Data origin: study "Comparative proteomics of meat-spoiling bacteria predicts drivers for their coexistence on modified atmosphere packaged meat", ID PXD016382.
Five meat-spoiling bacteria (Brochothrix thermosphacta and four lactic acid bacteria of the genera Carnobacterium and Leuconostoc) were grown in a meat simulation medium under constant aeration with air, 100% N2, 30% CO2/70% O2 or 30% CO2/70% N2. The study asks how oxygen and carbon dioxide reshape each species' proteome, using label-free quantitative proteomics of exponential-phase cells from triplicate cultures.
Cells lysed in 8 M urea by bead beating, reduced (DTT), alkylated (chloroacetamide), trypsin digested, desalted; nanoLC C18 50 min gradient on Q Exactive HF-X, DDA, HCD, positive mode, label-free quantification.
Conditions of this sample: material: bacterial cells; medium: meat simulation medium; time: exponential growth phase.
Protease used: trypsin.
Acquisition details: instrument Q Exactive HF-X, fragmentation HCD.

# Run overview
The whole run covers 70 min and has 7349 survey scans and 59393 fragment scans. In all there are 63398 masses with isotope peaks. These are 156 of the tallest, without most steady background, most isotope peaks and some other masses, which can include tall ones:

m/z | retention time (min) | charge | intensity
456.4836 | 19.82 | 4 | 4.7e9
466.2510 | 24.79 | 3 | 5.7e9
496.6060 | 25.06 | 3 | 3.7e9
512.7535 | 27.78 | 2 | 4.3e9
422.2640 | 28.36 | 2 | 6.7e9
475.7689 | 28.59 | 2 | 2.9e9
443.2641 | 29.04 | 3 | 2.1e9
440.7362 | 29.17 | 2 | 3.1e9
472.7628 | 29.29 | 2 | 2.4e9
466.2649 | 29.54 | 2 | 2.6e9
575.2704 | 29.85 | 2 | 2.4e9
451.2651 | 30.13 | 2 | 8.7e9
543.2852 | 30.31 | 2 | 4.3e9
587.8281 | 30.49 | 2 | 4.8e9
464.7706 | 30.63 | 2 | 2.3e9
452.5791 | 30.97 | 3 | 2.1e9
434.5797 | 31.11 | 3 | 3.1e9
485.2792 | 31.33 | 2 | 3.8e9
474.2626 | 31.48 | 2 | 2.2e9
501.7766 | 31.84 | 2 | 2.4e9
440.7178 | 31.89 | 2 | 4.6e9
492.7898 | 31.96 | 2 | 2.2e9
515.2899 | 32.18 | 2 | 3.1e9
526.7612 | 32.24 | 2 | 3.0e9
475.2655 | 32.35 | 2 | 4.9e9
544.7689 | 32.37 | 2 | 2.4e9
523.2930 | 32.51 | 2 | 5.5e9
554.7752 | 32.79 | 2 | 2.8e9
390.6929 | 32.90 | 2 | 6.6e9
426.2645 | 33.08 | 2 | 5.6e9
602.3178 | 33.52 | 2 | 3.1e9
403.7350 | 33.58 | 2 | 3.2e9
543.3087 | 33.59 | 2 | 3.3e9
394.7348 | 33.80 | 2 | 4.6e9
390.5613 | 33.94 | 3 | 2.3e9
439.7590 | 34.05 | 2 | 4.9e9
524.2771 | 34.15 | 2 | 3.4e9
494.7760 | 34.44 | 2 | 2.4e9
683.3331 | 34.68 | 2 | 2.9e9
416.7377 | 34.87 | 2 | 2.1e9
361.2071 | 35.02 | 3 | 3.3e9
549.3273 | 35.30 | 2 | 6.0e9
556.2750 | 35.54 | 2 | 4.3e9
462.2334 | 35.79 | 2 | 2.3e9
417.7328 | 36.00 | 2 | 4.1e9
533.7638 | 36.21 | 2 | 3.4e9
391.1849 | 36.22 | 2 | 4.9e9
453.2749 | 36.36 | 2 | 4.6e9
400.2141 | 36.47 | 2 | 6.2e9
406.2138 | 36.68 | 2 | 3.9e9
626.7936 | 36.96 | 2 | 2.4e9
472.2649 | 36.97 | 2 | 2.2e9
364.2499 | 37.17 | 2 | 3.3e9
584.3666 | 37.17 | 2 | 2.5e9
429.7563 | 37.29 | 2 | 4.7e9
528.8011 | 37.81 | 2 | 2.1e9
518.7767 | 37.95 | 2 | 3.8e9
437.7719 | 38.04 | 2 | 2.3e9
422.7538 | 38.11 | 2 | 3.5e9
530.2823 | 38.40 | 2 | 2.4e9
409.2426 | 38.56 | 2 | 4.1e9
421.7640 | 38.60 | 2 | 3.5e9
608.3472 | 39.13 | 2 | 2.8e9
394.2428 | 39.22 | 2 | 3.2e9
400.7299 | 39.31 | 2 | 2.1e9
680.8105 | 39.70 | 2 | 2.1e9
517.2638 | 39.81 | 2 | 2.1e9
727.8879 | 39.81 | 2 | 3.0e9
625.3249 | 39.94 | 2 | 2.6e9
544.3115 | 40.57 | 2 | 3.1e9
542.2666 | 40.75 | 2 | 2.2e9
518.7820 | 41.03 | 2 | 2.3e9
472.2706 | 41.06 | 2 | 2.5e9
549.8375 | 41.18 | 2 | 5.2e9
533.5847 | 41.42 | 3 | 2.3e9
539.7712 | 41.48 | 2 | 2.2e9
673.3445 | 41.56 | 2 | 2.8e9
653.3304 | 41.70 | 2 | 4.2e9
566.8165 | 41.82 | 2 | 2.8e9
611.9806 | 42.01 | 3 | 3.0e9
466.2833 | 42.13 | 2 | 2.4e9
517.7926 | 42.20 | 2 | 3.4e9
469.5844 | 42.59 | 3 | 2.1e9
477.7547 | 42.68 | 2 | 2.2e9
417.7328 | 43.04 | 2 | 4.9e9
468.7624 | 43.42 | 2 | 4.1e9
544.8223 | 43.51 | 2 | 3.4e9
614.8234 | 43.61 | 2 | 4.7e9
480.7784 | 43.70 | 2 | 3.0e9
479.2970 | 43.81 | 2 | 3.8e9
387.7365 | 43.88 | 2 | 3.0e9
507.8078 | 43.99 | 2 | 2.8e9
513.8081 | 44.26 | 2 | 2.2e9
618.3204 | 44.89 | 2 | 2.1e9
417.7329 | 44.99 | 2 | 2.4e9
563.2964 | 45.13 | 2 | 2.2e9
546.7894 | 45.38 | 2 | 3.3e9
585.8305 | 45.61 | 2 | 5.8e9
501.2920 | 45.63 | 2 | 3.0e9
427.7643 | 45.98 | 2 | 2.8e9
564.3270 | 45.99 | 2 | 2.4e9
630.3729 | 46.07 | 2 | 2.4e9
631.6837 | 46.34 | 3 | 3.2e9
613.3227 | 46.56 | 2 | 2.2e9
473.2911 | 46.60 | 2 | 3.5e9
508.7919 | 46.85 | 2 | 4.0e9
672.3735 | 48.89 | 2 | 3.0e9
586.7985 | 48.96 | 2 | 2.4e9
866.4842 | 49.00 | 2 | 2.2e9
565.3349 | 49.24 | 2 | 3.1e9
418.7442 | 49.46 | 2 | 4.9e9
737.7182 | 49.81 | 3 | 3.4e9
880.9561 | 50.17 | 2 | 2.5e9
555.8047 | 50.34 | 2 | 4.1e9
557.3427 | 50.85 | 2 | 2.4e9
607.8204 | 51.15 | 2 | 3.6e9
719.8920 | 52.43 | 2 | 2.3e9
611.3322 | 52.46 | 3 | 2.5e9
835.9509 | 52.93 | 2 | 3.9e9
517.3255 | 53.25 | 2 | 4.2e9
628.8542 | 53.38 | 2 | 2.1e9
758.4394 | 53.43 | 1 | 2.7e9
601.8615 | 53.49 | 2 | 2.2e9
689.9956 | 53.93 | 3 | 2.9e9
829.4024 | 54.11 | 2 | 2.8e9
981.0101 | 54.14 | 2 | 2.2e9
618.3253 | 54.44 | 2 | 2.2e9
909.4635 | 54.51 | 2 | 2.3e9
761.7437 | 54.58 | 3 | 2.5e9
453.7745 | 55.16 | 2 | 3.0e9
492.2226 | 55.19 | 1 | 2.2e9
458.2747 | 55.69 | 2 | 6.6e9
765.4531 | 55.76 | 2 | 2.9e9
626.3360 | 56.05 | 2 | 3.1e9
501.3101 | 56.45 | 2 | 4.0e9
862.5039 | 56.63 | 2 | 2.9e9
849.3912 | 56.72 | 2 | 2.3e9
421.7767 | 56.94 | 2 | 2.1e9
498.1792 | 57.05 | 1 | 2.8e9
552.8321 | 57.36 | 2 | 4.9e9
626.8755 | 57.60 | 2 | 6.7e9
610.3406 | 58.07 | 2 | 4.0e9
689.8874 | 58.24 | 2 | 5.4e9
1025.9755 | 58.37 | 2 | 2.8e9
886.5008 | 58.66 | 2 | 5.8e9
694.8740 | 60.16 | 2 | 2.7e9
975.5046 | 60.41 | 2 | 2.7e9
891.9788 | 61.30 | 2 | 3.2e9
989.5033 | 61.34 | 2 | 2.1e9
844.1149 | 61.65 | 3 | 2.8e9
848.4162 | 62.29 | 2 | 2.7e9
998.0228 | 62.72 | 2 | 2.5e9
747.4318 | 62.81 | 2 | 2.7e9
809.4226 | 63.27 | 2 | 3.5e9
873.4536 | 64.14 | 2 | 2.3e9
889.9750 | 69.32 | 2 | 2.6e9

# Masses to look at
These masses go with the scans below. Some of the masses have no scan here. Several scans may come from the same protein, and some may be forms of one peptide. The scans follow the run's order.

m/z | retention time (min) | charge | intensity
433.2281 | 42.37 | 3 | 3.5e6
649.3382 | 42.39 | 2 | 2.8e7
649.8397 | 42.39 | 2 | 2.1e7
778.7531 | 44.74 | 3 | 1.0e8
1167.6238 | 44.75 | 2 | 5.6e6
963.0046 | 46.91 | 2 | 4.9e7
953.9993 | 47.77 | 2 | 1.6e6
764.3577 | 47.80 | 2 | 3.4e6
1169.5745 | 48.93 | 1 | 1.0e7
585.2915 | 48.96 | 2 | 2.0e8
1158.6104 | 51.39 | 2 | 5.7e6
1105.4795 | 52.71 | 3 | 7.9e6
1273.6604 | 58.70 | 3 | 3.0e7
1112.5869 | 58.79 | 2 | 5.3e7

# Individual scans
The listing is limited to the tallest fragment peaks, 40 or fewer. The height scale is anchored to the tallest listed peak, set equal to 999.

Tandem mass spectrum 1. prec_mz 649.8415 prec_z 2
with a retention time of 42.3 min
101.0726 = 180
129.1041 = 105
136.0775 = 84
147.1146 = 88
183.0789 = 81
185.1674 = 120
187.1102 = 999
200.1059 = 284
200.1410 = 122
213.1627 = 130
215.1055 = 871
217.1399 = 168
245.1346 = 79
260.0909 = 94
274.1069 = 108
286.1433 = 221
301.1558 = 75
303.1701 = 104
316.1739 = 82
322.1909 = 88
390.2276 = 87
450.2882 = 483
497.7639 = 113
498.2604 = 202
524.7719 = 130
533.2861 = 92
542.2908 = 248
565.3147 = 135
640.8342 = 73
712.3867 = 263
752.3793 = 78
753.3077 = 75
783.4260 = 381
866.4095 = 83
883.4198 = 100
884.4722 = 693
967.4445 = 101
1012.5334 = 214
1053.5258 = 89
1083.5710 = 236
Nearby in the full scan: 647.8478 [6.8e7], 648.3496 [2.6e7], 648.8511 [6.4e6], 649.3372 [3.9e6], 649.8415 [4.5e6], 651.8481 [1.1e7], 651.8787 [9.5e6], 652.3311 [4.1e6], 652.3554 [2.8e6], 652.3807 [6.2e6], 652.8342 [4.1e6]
Ions assigned: 147.1146 (y1 +K); 450.2882 (y3 +FR); 565.3147 (y4 +D); 712.3867 (y5 +F); 783.4260 (y6 +A); 884.4722 (y7 +T); 1012.5334 (y8 +Q); 1083.5710 (y9 +A); 542.2908 (y9++); 215.1055 (b2 +DV); 286.1433 (b3 +A); 129.1041 (y1-H2O); 497.7639 (y8-H2O++); 498.2604 (y8-NH3++); 533.2861 (y9-H2O++); 187.1102 (a2); 200.1059 (internal AQ); 301.1558 (internal AQT); 101.0726 (immonium Q)
Likeliest peptide: DVAQTAFDFRK selected as M+1 (0.99)
From: Maltose epimerase (KIJ12_09380, A0A9Q3T0C1)

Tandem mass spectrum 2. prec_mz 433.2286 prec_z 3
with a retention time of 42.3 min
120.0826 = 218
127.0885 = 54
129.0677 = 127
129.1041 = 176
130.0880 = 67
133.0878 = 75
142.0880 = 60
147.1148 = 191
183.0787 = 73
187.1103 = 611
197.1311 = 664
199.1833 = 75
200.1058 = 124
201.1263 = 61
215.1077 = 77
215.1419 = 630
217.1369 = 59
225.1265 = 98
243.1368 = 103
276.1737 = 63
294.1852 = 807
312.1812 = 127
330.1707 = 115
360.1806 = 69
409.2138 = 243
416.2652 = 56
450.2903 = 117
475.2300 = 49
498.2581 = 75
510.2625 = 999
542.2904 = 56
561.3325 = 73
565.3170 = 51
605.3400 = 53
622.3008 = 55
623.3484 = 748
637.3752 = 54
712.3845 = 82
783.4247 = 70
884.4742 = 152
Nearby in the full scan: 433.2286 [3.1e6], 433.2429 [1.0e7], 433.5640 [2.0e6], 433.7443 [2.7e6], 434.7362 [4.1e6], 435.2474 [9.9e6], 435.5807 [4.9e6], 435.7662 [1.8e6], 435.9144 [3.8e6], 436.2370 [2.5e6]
Ions assigned: 147.1148 (y1 +K); 450.2903 (y3 +FR); 565.3170 (y4 +D); 712.3845 (y5 +F); 783.4247 (y6 +A); 884.4742 (y7 +T); 542.2904 (y9++ +AQ); 215.1077 (b2 +DV); 129.1041 (y1-H2O); 130.0880 (y1-NH3); 217.1369 (y3-NH3++); 498.2581 (y8-NH3++); 187.1103 (a2); 120.0826 (immonium F)
Likeliest peptide: DVAQTAFDFRK (0.95)
From: Maltose epimerase (KIJ12_09380, A0A9Q3T0C1)

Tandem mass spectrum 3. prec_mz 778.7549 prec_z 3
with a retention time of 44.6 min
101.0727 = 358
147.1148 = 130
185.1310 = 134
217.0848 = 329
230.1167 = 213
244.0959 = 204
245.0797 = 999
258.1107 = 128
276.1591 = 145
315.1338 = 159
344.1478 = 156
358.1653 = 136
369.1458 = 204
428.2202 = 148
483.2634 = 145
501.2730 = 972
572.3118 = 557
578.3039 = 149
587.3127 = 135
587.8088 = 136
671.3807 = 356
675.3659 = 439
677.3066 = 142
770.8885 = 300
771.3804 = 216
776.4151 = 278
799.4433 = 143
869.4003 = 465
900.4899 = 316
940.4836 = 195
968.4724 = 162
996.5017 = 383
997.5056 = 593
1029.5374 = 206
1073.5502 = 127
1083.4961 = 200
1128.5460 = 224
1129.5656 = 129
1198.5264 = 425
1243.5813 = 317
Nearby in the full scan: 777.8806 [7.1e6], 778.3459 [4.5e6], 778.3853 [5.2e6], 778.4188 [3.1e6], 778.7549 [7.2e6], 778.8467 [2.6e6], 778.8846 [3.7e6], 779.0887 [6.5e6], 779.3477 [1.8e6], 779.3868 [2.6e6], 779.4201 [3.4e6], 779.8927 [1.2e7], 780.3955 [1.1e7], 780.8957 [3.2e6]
Ions assigned: 147.1148 (y1 +K); 276.1591 (y2 +E); 501.2730 (y5 +PGA); 572.3118 (y6 +A); 671.3807 (y7 +V); 799.4433 (y8 +Q); 900.4899 (y9 +T); 1029.5374 (y10 +E); 258.1107 (b2 +QE); 483.2634 (y5-H2O); 369.1458 (b3-NH3); 1073.5502 (b10-NH3); 587.3127 (b11-H2O++); 587.8088 (b11-NH3++); 101.0727 (a1); 230.1167 (a2)
Likeliest peptide: QEQLINHGGITLETQVAPGAEK selected as M+1 (0.85)
From: Maltose epimerase (KIJ12_09380, A0A9Q3T0C1)

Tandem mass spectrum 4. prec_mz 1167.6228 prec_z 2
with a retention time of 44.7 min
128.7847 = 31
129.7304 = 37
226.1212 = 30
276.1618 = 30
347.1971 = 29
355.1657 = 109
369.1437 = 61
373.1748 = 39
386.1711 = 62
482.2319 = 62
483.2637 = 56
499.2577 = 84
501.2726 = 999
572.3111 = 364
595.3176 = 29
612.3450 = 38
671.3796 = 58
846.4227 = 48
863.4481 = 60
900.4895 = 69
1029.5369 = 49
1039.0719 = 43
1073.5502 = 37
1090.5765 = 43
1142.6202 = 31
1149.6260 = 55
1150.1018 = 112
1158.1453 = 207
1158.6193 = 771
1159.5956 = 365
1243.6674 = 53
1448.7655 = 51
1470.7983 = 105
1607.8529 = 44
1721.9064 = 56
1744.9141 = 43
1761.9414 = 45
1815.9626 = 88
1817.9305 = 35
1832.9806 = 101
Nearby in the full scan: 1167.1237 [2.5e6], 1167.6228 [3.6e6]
Ions assigned: 276.1618 (y2 +EK); 347.1971 (y3 +A); 501.2726 (y5 +PG); 572.3111 (y6 +A); 671.3796 (y7 +V); 900.4895 (y9 +TQ); 1029.5369 (y10 +E); 1142.6202 (y11 +L); 1243.6674 (y12 +T); 1470.7983 (y15 +GGI); 1607.8529 (y16 +H); 1721.9064 (y17 +N); 386.1711 (b3 +QEQ); 499.2577 (b4 +L); 612.3450 (b5 +I); 863.4481 (b7 +NH); 1090.5765 (b10 +GGI); 1761.9414 (b16); 1832.9806 (b17 +A); 483.2637 (y5-H2O); 369.1437 (b3-NH3); 482.2319 (b4-NH3); 595.3176 (b5-NH3); 846.4227 (b7-NH3); 1073.5502 (b10-NH3); 1744.9141 (b16-NH3); 1815.9626 (b17-NH3); 1158.6193 (parent-NH3++); 226.1212 (internal APG); 355.1657 (internal PGAE)
Likeliest peptide: QEQLINHGGITLETQVAPGAEK selected as M+1 (0.99)
From: Maltose epimerase (KIJ12_09380, A0A9Q3T0C1)

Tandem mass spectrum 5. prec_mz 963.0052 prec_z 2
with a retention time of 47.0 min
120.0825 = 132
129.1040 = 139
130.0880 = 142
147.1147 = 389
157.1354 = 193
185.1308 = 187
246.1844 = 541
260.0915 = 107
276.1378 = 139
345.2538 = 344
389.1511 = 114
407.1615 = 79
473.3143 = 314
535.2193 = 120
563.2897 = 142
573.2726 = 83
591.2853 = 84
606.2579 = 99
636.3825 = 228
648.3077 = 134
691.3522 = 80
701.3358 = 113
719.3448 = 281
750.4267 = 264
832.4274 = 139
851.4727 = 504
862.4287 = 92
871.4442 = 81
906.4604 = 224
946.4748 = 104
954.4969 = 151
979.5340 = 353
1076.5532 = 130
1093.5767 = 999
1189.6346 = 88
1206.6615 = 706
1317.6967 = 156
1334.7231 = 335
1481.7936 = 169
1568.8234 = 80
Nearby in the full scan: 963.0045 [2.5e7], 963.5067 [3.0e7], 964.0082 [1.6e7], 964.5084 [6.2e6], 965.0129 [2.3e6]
Ions assigned: 147.1147 (y1 +K); 246.1844 (y2 +V); 345.2538 (y3 +V); 473.3143 (y4 +Q); 636.3825 (y5 +Y); 750.4267 (y6 +N); 851.4727 (y7 +T); 979.5340 (y8 +Q); 1093.5767 (y9 +N); 1206.6615 (y10 +L); 1334.7231 (y11 +Q); 1481.7936 (y12 +F); 1568.8234 (y13 +S); 906.4604 (y16++ +AN[+0.9840]G); 185.1308 (b2 +IA); 591.2853 (b6); 719.3448 (b7 +Q); 832.4274 (b8 +L); 946.4748 (b9 +N); 129.1040 (y1-H2O); 130.0880 (y1-NH3); 1076.5532 (y9-NH3); 1189.6346 (y10-NH3); 1317.6967 (y11-NH3); 862.4287 (y15-NH3++); 573.2726 (b6-H2O); 701.3358 (b7-H2O); 157.1354 (a2); 563.2897 (a6); 691.3522 (a7); 954.4969 (parent-NH3++); 260.0915 (internal N[+0.9840]GS); 276.1378 (internal FQ); 407.1615 (internal N[+0.9840]GSF); 120.0825 (immonium F)
Likeliest peptide: IAN[+0.9840]GSFQLNQTNYQVVK (0.98)
From: Maltose epimerase (KIJ12_09380, A0A9Q3T0C1)

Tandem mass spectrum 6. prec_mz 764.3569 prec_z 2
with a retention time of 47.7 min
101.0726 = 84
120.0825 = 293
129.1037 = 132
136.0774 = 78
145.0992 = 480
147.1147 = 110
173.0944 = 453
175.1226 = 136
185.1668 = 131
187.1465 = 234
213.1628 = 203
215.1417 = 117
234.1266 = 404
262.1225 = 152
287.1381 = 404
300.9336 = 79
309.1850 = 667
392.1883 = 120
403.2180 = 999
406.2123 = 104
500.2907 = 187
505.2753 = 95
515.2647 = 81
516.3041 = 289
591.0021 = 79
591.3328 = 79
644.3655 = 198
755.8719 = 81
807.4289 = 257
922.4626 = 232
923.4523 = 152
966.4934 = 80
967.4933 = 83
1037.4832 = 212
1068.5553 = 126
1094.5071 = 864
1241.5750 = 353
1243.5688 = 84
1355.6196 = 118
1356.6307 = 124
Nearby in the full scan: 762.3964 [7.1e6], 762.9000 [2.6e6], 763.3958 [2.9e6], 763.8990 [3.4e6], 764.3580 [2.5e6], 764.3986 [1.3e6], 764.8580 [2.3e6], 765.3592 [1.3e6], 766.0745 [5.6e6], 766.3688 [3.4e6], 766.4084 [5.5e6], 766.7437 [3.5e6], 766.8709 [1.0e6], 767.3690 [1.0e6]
Ions assigned: 175.1226 (y1 +R); 403.2180 (y3 +PM); 516.3041 (y4 +L); 644.3655 (y5 +Q); 807.4289 (y6 +Y); 922.4626 (y7 +D); 1037.4832 (y8 +D); 1094.5071 (y9 +G); 1241.5750 (y10 +F); 1355.6196 (y11 +N); 173.0944 (b2 +TA); 287.1381 (b3 +N); 145.0992 (a2); 234.1266 (internal NF-CO); 262.1225 (internal NF); 101.0726 (immonium Q); 120.0825 (immonium F); 136.0774 (immonium Y); 1356.6307 (y11 M+1)
Likeliest peptide: TANFGDDYQLPMR (0.99)
From: Maltose epimerase (KIJ12_09380, A0A9Q3T0C1)

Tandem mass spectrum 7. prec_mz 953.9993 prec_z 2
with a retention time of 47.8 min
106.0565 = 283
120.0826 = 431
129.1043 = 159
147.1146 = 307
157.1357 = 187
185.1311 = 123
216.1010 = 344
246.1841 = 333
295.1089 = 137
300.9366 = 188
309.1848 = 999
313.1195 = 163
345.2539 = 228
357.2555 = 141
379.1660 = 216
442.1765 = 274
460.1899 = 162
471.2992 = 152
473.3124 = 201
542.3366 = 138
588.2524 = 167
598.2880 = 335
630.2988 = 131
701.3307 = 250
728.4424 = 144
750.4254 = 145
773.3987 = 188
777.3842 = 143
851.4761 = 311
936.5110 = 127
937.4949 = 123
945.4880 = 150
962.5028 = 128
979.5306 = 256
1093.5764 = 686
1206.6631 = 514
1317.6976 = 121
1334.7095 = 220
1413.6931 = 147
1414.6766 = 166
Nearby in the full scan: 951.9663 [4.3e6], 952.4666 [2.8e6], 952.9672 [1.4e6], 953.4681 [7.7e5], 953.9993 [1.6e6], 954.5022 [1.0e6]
Against scan 5, this peptide measures about 18.01 Da lighter. The peaks in common include scan 5's y3, y4, y6, y7, y8, y9, y10 and y11. Moved by the same mass: scan 5's b7 to 701.3307.
Ions assigned: 147.1146 (y1 +K); 246.1841 (y2 +V); 345.2539 (y3 +V); 473.3124 (y4 +Q); 750.4254 (y6 +NY); 851.4761 (y7 +T); 979.5306 (y8 +Q); 1093.5764 (y9 +N); 1206.6631 (y10 +L); 1334.7095 (y11 +Q); 185.1311 (b2 +IA); 701.3307 (b7); 129.1043 (y1-H2O); 962.5028 (y8-NH3); 1317.6976 (y11-NH3); 157.1357 (a2); 945.4880 (parent-NH3++); 216.1010 (internal TN); 313.1195 (internal AN[-17.0265]GS); 379.1660 (internal TNY); 120.0826 (immonium F)
Likeliest peptide: IAN[-17.0265]GSFQLNQTNYQVVK (0.65) or IANGSFQ[-17.0265]LNQTNYQVVK (0.05)
The fragments leave the site open.
From: Maltose epimerase (KIJ12_09380, A0A9Q3T0C1), if the peptide is right

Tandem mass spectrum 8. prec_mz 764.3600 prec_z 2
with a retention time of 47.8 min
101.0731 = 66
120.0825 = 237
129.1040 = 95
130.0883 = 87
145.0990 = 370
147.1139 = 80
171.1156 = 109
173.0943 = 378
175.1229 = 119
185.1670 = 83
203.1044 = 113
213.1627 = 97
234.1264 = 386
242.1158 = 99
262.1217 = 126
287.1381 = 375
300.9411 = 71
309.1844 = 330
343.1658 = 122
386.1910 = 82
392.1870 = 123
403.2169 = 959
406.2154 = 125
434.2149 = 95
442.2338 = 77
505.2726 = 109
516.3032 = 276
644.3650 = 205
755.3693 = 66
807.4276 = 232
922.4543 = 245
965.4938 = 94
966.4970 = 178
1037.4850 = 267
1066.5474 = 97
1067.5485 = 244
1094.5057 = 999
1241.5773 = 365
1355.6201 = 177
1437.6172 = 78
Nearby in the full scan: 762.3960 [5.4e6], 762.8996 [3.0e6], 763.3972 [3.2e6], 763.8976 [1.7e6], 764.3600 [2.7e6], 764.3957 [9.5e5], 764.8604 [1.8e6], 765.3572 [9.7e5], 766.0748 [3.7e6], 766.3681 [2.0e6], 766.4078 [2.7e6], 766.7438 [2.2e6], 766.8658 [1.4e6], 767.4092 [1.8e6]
The same precursor as scan 6 and at about the same time. The peaks in common include that scan's y4, y5, y6, y7, y8, y9, y10 and y11.
Ions assigned: 175.1229 (y1 +R); 403.2169 (y3 +PM); 516.3032 (y4 +L); 644.3650 (y5 +Q); 807.4276 (y6 +Y); 922.4543 (y7 +D); 1037.4850 (y8 +D); 1094.5057 (y9 +G); 1241.5773 (y10 +F); 1355.6201 (y11 +N); 173.0943 (b2 +TA); 287.1381 (b3 +N); 386.1910 (y3-NH3); 145.0990 (a2); 234.1264 (internal NF-CO); 262.1217 (internal NF); 101.0731 (immonium Q); 120.0825 (immonium F)
Likeliest peptide: TANFGDDYQLPMR (0.99)
From: Maltose epimerase (KIJ12_09380, A0A9Q3T0C1)

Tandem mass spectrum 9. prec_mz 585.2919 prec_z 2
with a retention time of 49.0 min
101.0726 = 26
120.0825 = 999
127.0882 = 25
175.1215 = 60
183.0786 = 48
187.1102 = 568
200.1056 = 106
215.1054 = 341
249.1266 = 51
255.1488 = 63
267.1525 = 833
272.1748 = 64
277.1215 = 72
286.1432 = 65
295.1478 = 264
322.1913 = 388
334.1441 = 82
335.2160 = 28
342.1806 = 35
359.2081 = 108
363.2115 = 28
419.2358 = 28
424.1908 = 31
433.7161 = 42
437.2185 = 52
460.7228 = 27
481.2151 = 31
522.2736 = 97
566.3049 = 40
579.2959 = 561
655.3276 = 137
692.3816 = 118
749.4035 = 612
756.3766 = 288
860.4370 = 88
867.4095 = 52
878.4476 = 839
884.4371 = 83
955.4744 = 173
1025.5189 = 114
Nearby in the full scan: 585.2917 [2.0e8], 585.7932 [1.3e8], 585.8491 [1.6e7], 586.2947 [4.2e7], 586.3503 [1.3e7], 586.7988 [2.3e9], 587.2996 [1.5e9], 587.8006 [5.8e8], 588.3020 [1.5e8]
Relative to scan 2, the neutral mass is about 128.09 Da lighter. The peaks in common include that scan's b2. Shifted by that mass: that scan's y3 to 322.1913 (y2 here), y4 to 437.2185 (y3 here), y6 to 655.3276 (y5 here), y7 to 756.3766 (y6 here).
Ions assigned: 175.1215 (y1 +R); 322.1913 (y2 +F); 437.2185 (y3 +D); 655.3276 (y5 +AF); 756.3766 (y6 +T); 884.4371 (y7 +Q); 955.4744 (y8 +A); 215.1054 (b2 +DV); 286.1432 (b3 +A); 867.4095 (y7-NH3); 433.7161 (y7-H2O++); 187.1102 (a2); 200.1056 (internal AQ); 334.1441 (internal AFD); 481.2151 (internal AFDF); 101.0726 (immonium Q); 120.0825 (immonium F)
Likeliest peptide: DVAQTAFDFR (0.99)
From: Maltose epimerase (KIJ12_09380, A0A9Q3T0C1)

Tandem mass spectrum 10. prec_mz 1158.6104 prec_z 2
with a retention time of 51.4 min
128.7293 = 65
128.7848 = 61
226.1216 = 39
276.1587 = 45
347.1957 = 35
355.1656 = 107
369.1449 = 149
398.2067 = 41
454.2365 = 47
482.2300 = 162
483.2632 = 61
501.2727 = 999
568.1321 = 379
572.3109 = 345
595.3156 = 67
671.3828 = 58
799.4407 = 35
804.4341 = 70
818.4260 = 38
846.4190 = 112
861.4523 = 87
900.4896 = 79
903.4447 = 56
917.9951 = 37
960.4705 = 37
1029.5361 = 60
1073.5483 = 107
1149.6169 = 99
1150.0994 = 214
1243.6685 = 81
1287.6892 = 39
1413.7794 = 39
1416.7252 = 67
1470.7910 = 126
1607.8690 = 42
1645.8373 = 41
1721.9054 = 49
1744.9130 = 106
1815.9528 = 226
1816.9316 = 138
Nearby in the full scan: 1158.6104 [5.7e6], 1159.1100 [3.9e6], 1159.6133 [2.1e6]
Ions assigned: 276.1587 (y2 +EK); 347.1957 (y3 +A); 501.2727 (y5 +PG); 572.3109 (y6 +A); 671.3828 (y7 +V); 799.4407 (y8 +Q); 900.4896 (y9 +T); 1029.5361 (y10 +E); 1243.6685 (y12 +TL); 1413.7794 (y14 +GI); 1470.7910 (y15 +G); 1607.8690 (y16 +H); 804.4341 (y16++); 1721.9054 (y17 +N); 861.4523 (y17++); 917.9951 (y18++ +I); 369.1449 (b3 +[-17.0265]-QEQ); 482.2300 (b4 +L); 595.3156 (b5 +I); 846.4190 (b7 +NH); 903.4447 (b8 +G); 960.4705 (b9 +G); 1073.5483 (b10 +I); 1287.6892 (b12 +TL); 1416.7252 (b13 +E); 1645.8373 (b15 +TQ); 1744.9130 (b16 +V); 1815.9528 (b17 +A); 483.2632 (y5-H2O); 454.2365 (a4); 818.4260 (a7); 1149.6169 (parent-H2O++); 1150.0994 (parent-NH3++); 226.1216 (internal APG); 355.1656 (internal PGAE)
Likeliest peptide: [-17.0265]-QEQLINHGGITLETQVAPGAEK (0.99)
From: Maltose epimerase (KIJ12_09380, A0A9Q3T0C1)

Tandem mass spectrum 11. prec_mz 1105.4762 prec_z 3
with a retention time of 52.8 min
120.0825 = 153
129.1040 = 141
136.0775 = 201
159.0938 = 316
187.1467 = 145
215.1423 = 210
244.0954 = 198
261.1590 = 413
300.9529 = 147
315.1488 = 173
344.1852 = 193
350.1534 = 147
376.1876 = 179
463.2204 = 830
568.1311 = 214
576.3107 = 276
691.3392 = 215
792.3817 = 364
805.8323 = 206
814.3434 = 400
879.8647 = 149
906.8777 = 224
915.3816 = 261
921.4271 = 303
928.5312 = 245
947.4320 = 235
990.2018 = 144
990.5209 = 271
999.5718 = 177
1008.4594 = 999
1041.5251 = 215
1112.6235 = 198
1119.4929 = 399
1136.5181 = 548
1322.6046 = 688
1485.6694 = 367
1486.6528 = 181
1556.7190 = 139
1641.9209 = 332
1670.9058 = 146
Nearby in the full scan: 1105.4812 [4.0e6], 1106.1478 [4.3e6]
Ions assigned: 261.1590 (y2 +NK); 376.1876 (y3 +D); 463.2204 (y4 +S); 576.3107 (y5 +I); 691.3392 (y6 +D); 792.3817 (y7 +T); 921.4271 (y8 +E); 1008.4594 (y9 +S); 1136.5181 (y10 +Q); 1322.6046 (y11 +W); 1485.6694 (y12 +Y); 244.0954 (b2 +NE); 814.3434 (b15++); 879.8647 (b16++ +M); 915.3816 (b17++ +A); 129.1040 (y1-H2O); 1119.4929 (y10-NH3); 805.8323 (b15-NH3++); 906.8777 (b17-NH3++); 187.1467 (internal TL-CO); 215.1423 (internal TL); 315.1488 (internal WQ); 350.1534 (internal YW); 120.0825 (immonium F); 136.0775 (immonium Y); 159.0938 (immonium W)
Likeliest peptide: NENDNTLHGGPDSFEMAYWQSETDISDNK (0.90)
From: Maltose epimerase (KIJ12_09380, A0A9Q3T0C1)

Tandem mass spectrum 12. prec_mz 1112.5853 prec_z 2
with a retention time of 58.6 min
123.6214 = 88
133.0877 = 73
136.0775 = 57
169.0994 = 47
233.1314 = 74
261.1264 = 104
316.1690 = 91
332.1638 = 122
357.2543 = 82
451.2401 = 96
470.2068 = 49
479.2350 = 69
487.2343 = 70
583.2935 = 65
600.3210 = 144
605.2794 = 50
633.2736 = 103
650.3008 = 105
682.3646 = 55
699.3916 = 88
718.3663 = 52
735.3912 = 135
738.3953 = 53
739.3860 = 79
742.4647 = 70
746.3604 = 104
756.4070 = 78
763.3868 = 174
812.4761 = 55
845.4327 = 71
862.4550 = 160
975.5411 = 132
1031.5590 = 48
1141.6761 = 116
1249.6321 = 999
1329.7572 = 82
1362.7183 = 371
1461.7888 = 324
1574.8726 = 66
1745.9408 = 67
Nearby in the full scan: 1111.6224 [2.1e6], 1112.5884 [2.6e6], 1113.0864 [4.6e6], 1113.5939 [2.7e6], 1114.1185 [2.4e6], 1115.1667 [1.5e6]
Ions assigned: 739.3860 (y6); 1249.6321 (y11); 1362.7183 (y12 +L); 1461.7888 (y13 +V); 1574.8726 (y14 +I); 1745.9408 (y16 +GN); 261.1264 (b2 +YP); 332.1638 (b3 +A); 479.2350 (b4 +F); 650.3008 (b6 +GN); 763.3868 (b7 +I); 862.4550 (b8 +V); 975.5411 (b9 +L); 633.2736 (b6-NH3); 746.3604 (b7-NH3); 845.4327 (b8-NH3); 233.1314 (a2); 451.2401 (a4); 735.3912 (a7); 169.0994 (internal PA); 316.1690 (internal PAF); 487.2343 (internal PAFGN); 600.3210 (internal PAFGNI); 136.0775 (immonium Y)
Likeliest peptide: YPAFGNIVLPANEVYQATTR (0.90)
From: Maltose epimerase (KIJ12_09380, A0A9Q3T0C1)

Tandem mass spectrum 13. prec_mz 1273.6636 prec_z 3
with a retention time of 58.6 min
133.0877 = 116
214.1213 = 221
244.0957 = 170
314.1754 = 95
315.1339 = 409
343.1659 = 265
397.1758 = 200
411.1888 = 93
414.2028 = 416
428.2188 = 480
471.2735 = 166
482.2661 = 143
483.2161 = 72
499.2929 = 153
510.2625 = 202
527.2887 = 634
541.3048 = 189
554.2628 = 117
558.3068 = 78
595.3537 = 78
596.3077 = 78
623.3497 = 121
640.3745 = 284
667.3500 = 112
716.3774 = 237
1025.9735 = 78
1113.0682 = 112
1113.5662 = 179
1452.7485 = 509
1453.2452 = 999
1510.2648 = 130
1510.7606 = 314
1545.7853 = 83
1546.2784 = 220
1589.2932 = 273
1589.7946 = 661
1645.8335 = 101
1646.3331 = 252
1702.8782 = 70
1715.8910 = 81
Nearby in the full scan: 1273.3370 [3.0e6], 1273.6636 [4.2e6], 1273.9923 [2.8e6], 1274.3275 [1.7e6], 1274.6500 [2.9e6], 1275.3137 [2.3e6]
Ions assigned: 471.2735 (y4); 558.3068 (y5 +S); 716.3774 (y7 +SA); 1715.8910 (y16); 1113.0682 (y21++); 1453.2452 (y27++); 1510.7606 (y28++ +D); 1546.2784 (y29++ +A); 1589.7946 (y30++ +S); 1646.3331 (y31++ +I); 1702.8782 (y32++ +L); 214.1213 (b2 +VN); 343.1659 (b3 +E); 414.2028 (b4 +A); 527.2887 (b5 +L); 640.3745 (b6 +I); 397.1758 (b4-NH3); 510.2625 (b5-NH3); 623.3497 (b6-NH3); 499.2929 (a5); 244.0957 (internal NE); 314.1754 (internal EAL); 315.1339 (internal NEA); 428.2188 (internal NEAL); 1113.5662 (y21++ M+1)
Likeliest peptide: VNEALISADPQN[+0.9840]QLVSGLDHPFLLNQATDSASPQAR selected as M+1 (0.45) or VNEALISADPQNQLVSGLDHPFLLNQATDSASPQAR selected as M+2 (0.20) or VNEALISADPQ[+0.9840]NQLVSGLDHPFLLNQATDSASPQAR selected as M+1 (0.10) or VNEALISADPQNQ[+0.9840]LVSGLDHPFLLNQATDSASPQAR selected as M+1 (0.10)
A deamidated peptide is hard to tell from a heavier isotope of the unmodified one.
From: Maltose epimerase (KIJ12_09380, A0A9Q3T0C1)

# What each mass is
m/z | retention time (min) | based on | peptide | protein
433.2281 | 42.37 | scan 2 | DVAQTAFDFRK | Maltose epimerase (A0A9Q3T0C1)
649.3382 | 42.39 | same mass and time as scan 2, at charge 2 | DVAQTAFDFRK | Maltose epimerase (A0A9Q3T0C1)
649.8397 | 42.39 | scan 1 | DVAQTAFDFRK selected as M+1 | Maltose epimerase (A0A9Q3T0C1)
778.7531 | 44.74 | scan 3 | QEQLINHGGITLETQVAPGAEK selected as M+1 | Maltose epimerase (A0A9Q3T0C1)
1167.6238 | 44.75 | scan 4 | QEQLINHGGITLETQVAPGAEK selected as M+1 | Maltose epimerase (A0A9Q3T0C1)
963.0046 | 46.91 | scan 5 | IAN[+0.9840]GSFQLNQTNYQVVK | Maltose epimerase (A0A9Q3T0C1)
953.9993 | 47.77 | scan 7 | IAN[-17.0265]GSFQLNQTNYQVVK (uncertain) | Maltose epimerase (A0A9Q3T0C1), if the peptide is right
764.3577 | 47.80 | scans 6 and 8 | TANFGDDYQLPMR | Maltose epimerase (A0A9Q3T0C1)
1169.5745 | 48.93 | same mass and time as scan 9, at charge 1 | DVAQTAFDFR | Maltose epimerase (A0A9Q3T0C1)
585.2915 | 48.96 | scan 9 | DVAQTAFDFR | Maltose epimerase (A0A9Q3T0C1)
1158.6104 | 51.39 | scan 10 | [-17.0265]-QEQLINHGGITLETQVAPGAEK | Maltose epimerase (A0A9Q3T0C1)
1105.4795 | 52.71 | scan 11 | NENDNTLHGGPDSFEMAYWQSETDISDNK | Maltose epimerase (A0A9Q3T0C1)
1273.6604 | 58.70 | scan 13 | VNEALISADPQN[+0.9840]QLVSGLDHPFLLNQATDSASPQAR selected as M+1 (uncertain) | Maltose epimerase (A0A9Q3T0C1)
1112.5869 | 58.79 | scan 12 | YPAFGNIVLPANEVYQATTR | Maltose epimerase (A0A9Q3T0C1)

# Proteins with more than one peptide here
- Scans 1, 2, 3, 4, 5, 6, 8, 9, 10, 11, 12 and 13: 8 peptides of Maltose epimerase (KIJ12_09380, A0A9Q3T0C1). These scans cover residues 76-121, 214-224, 228-263 and 286-340 of its 345 residues. Scan 7 may belong here too.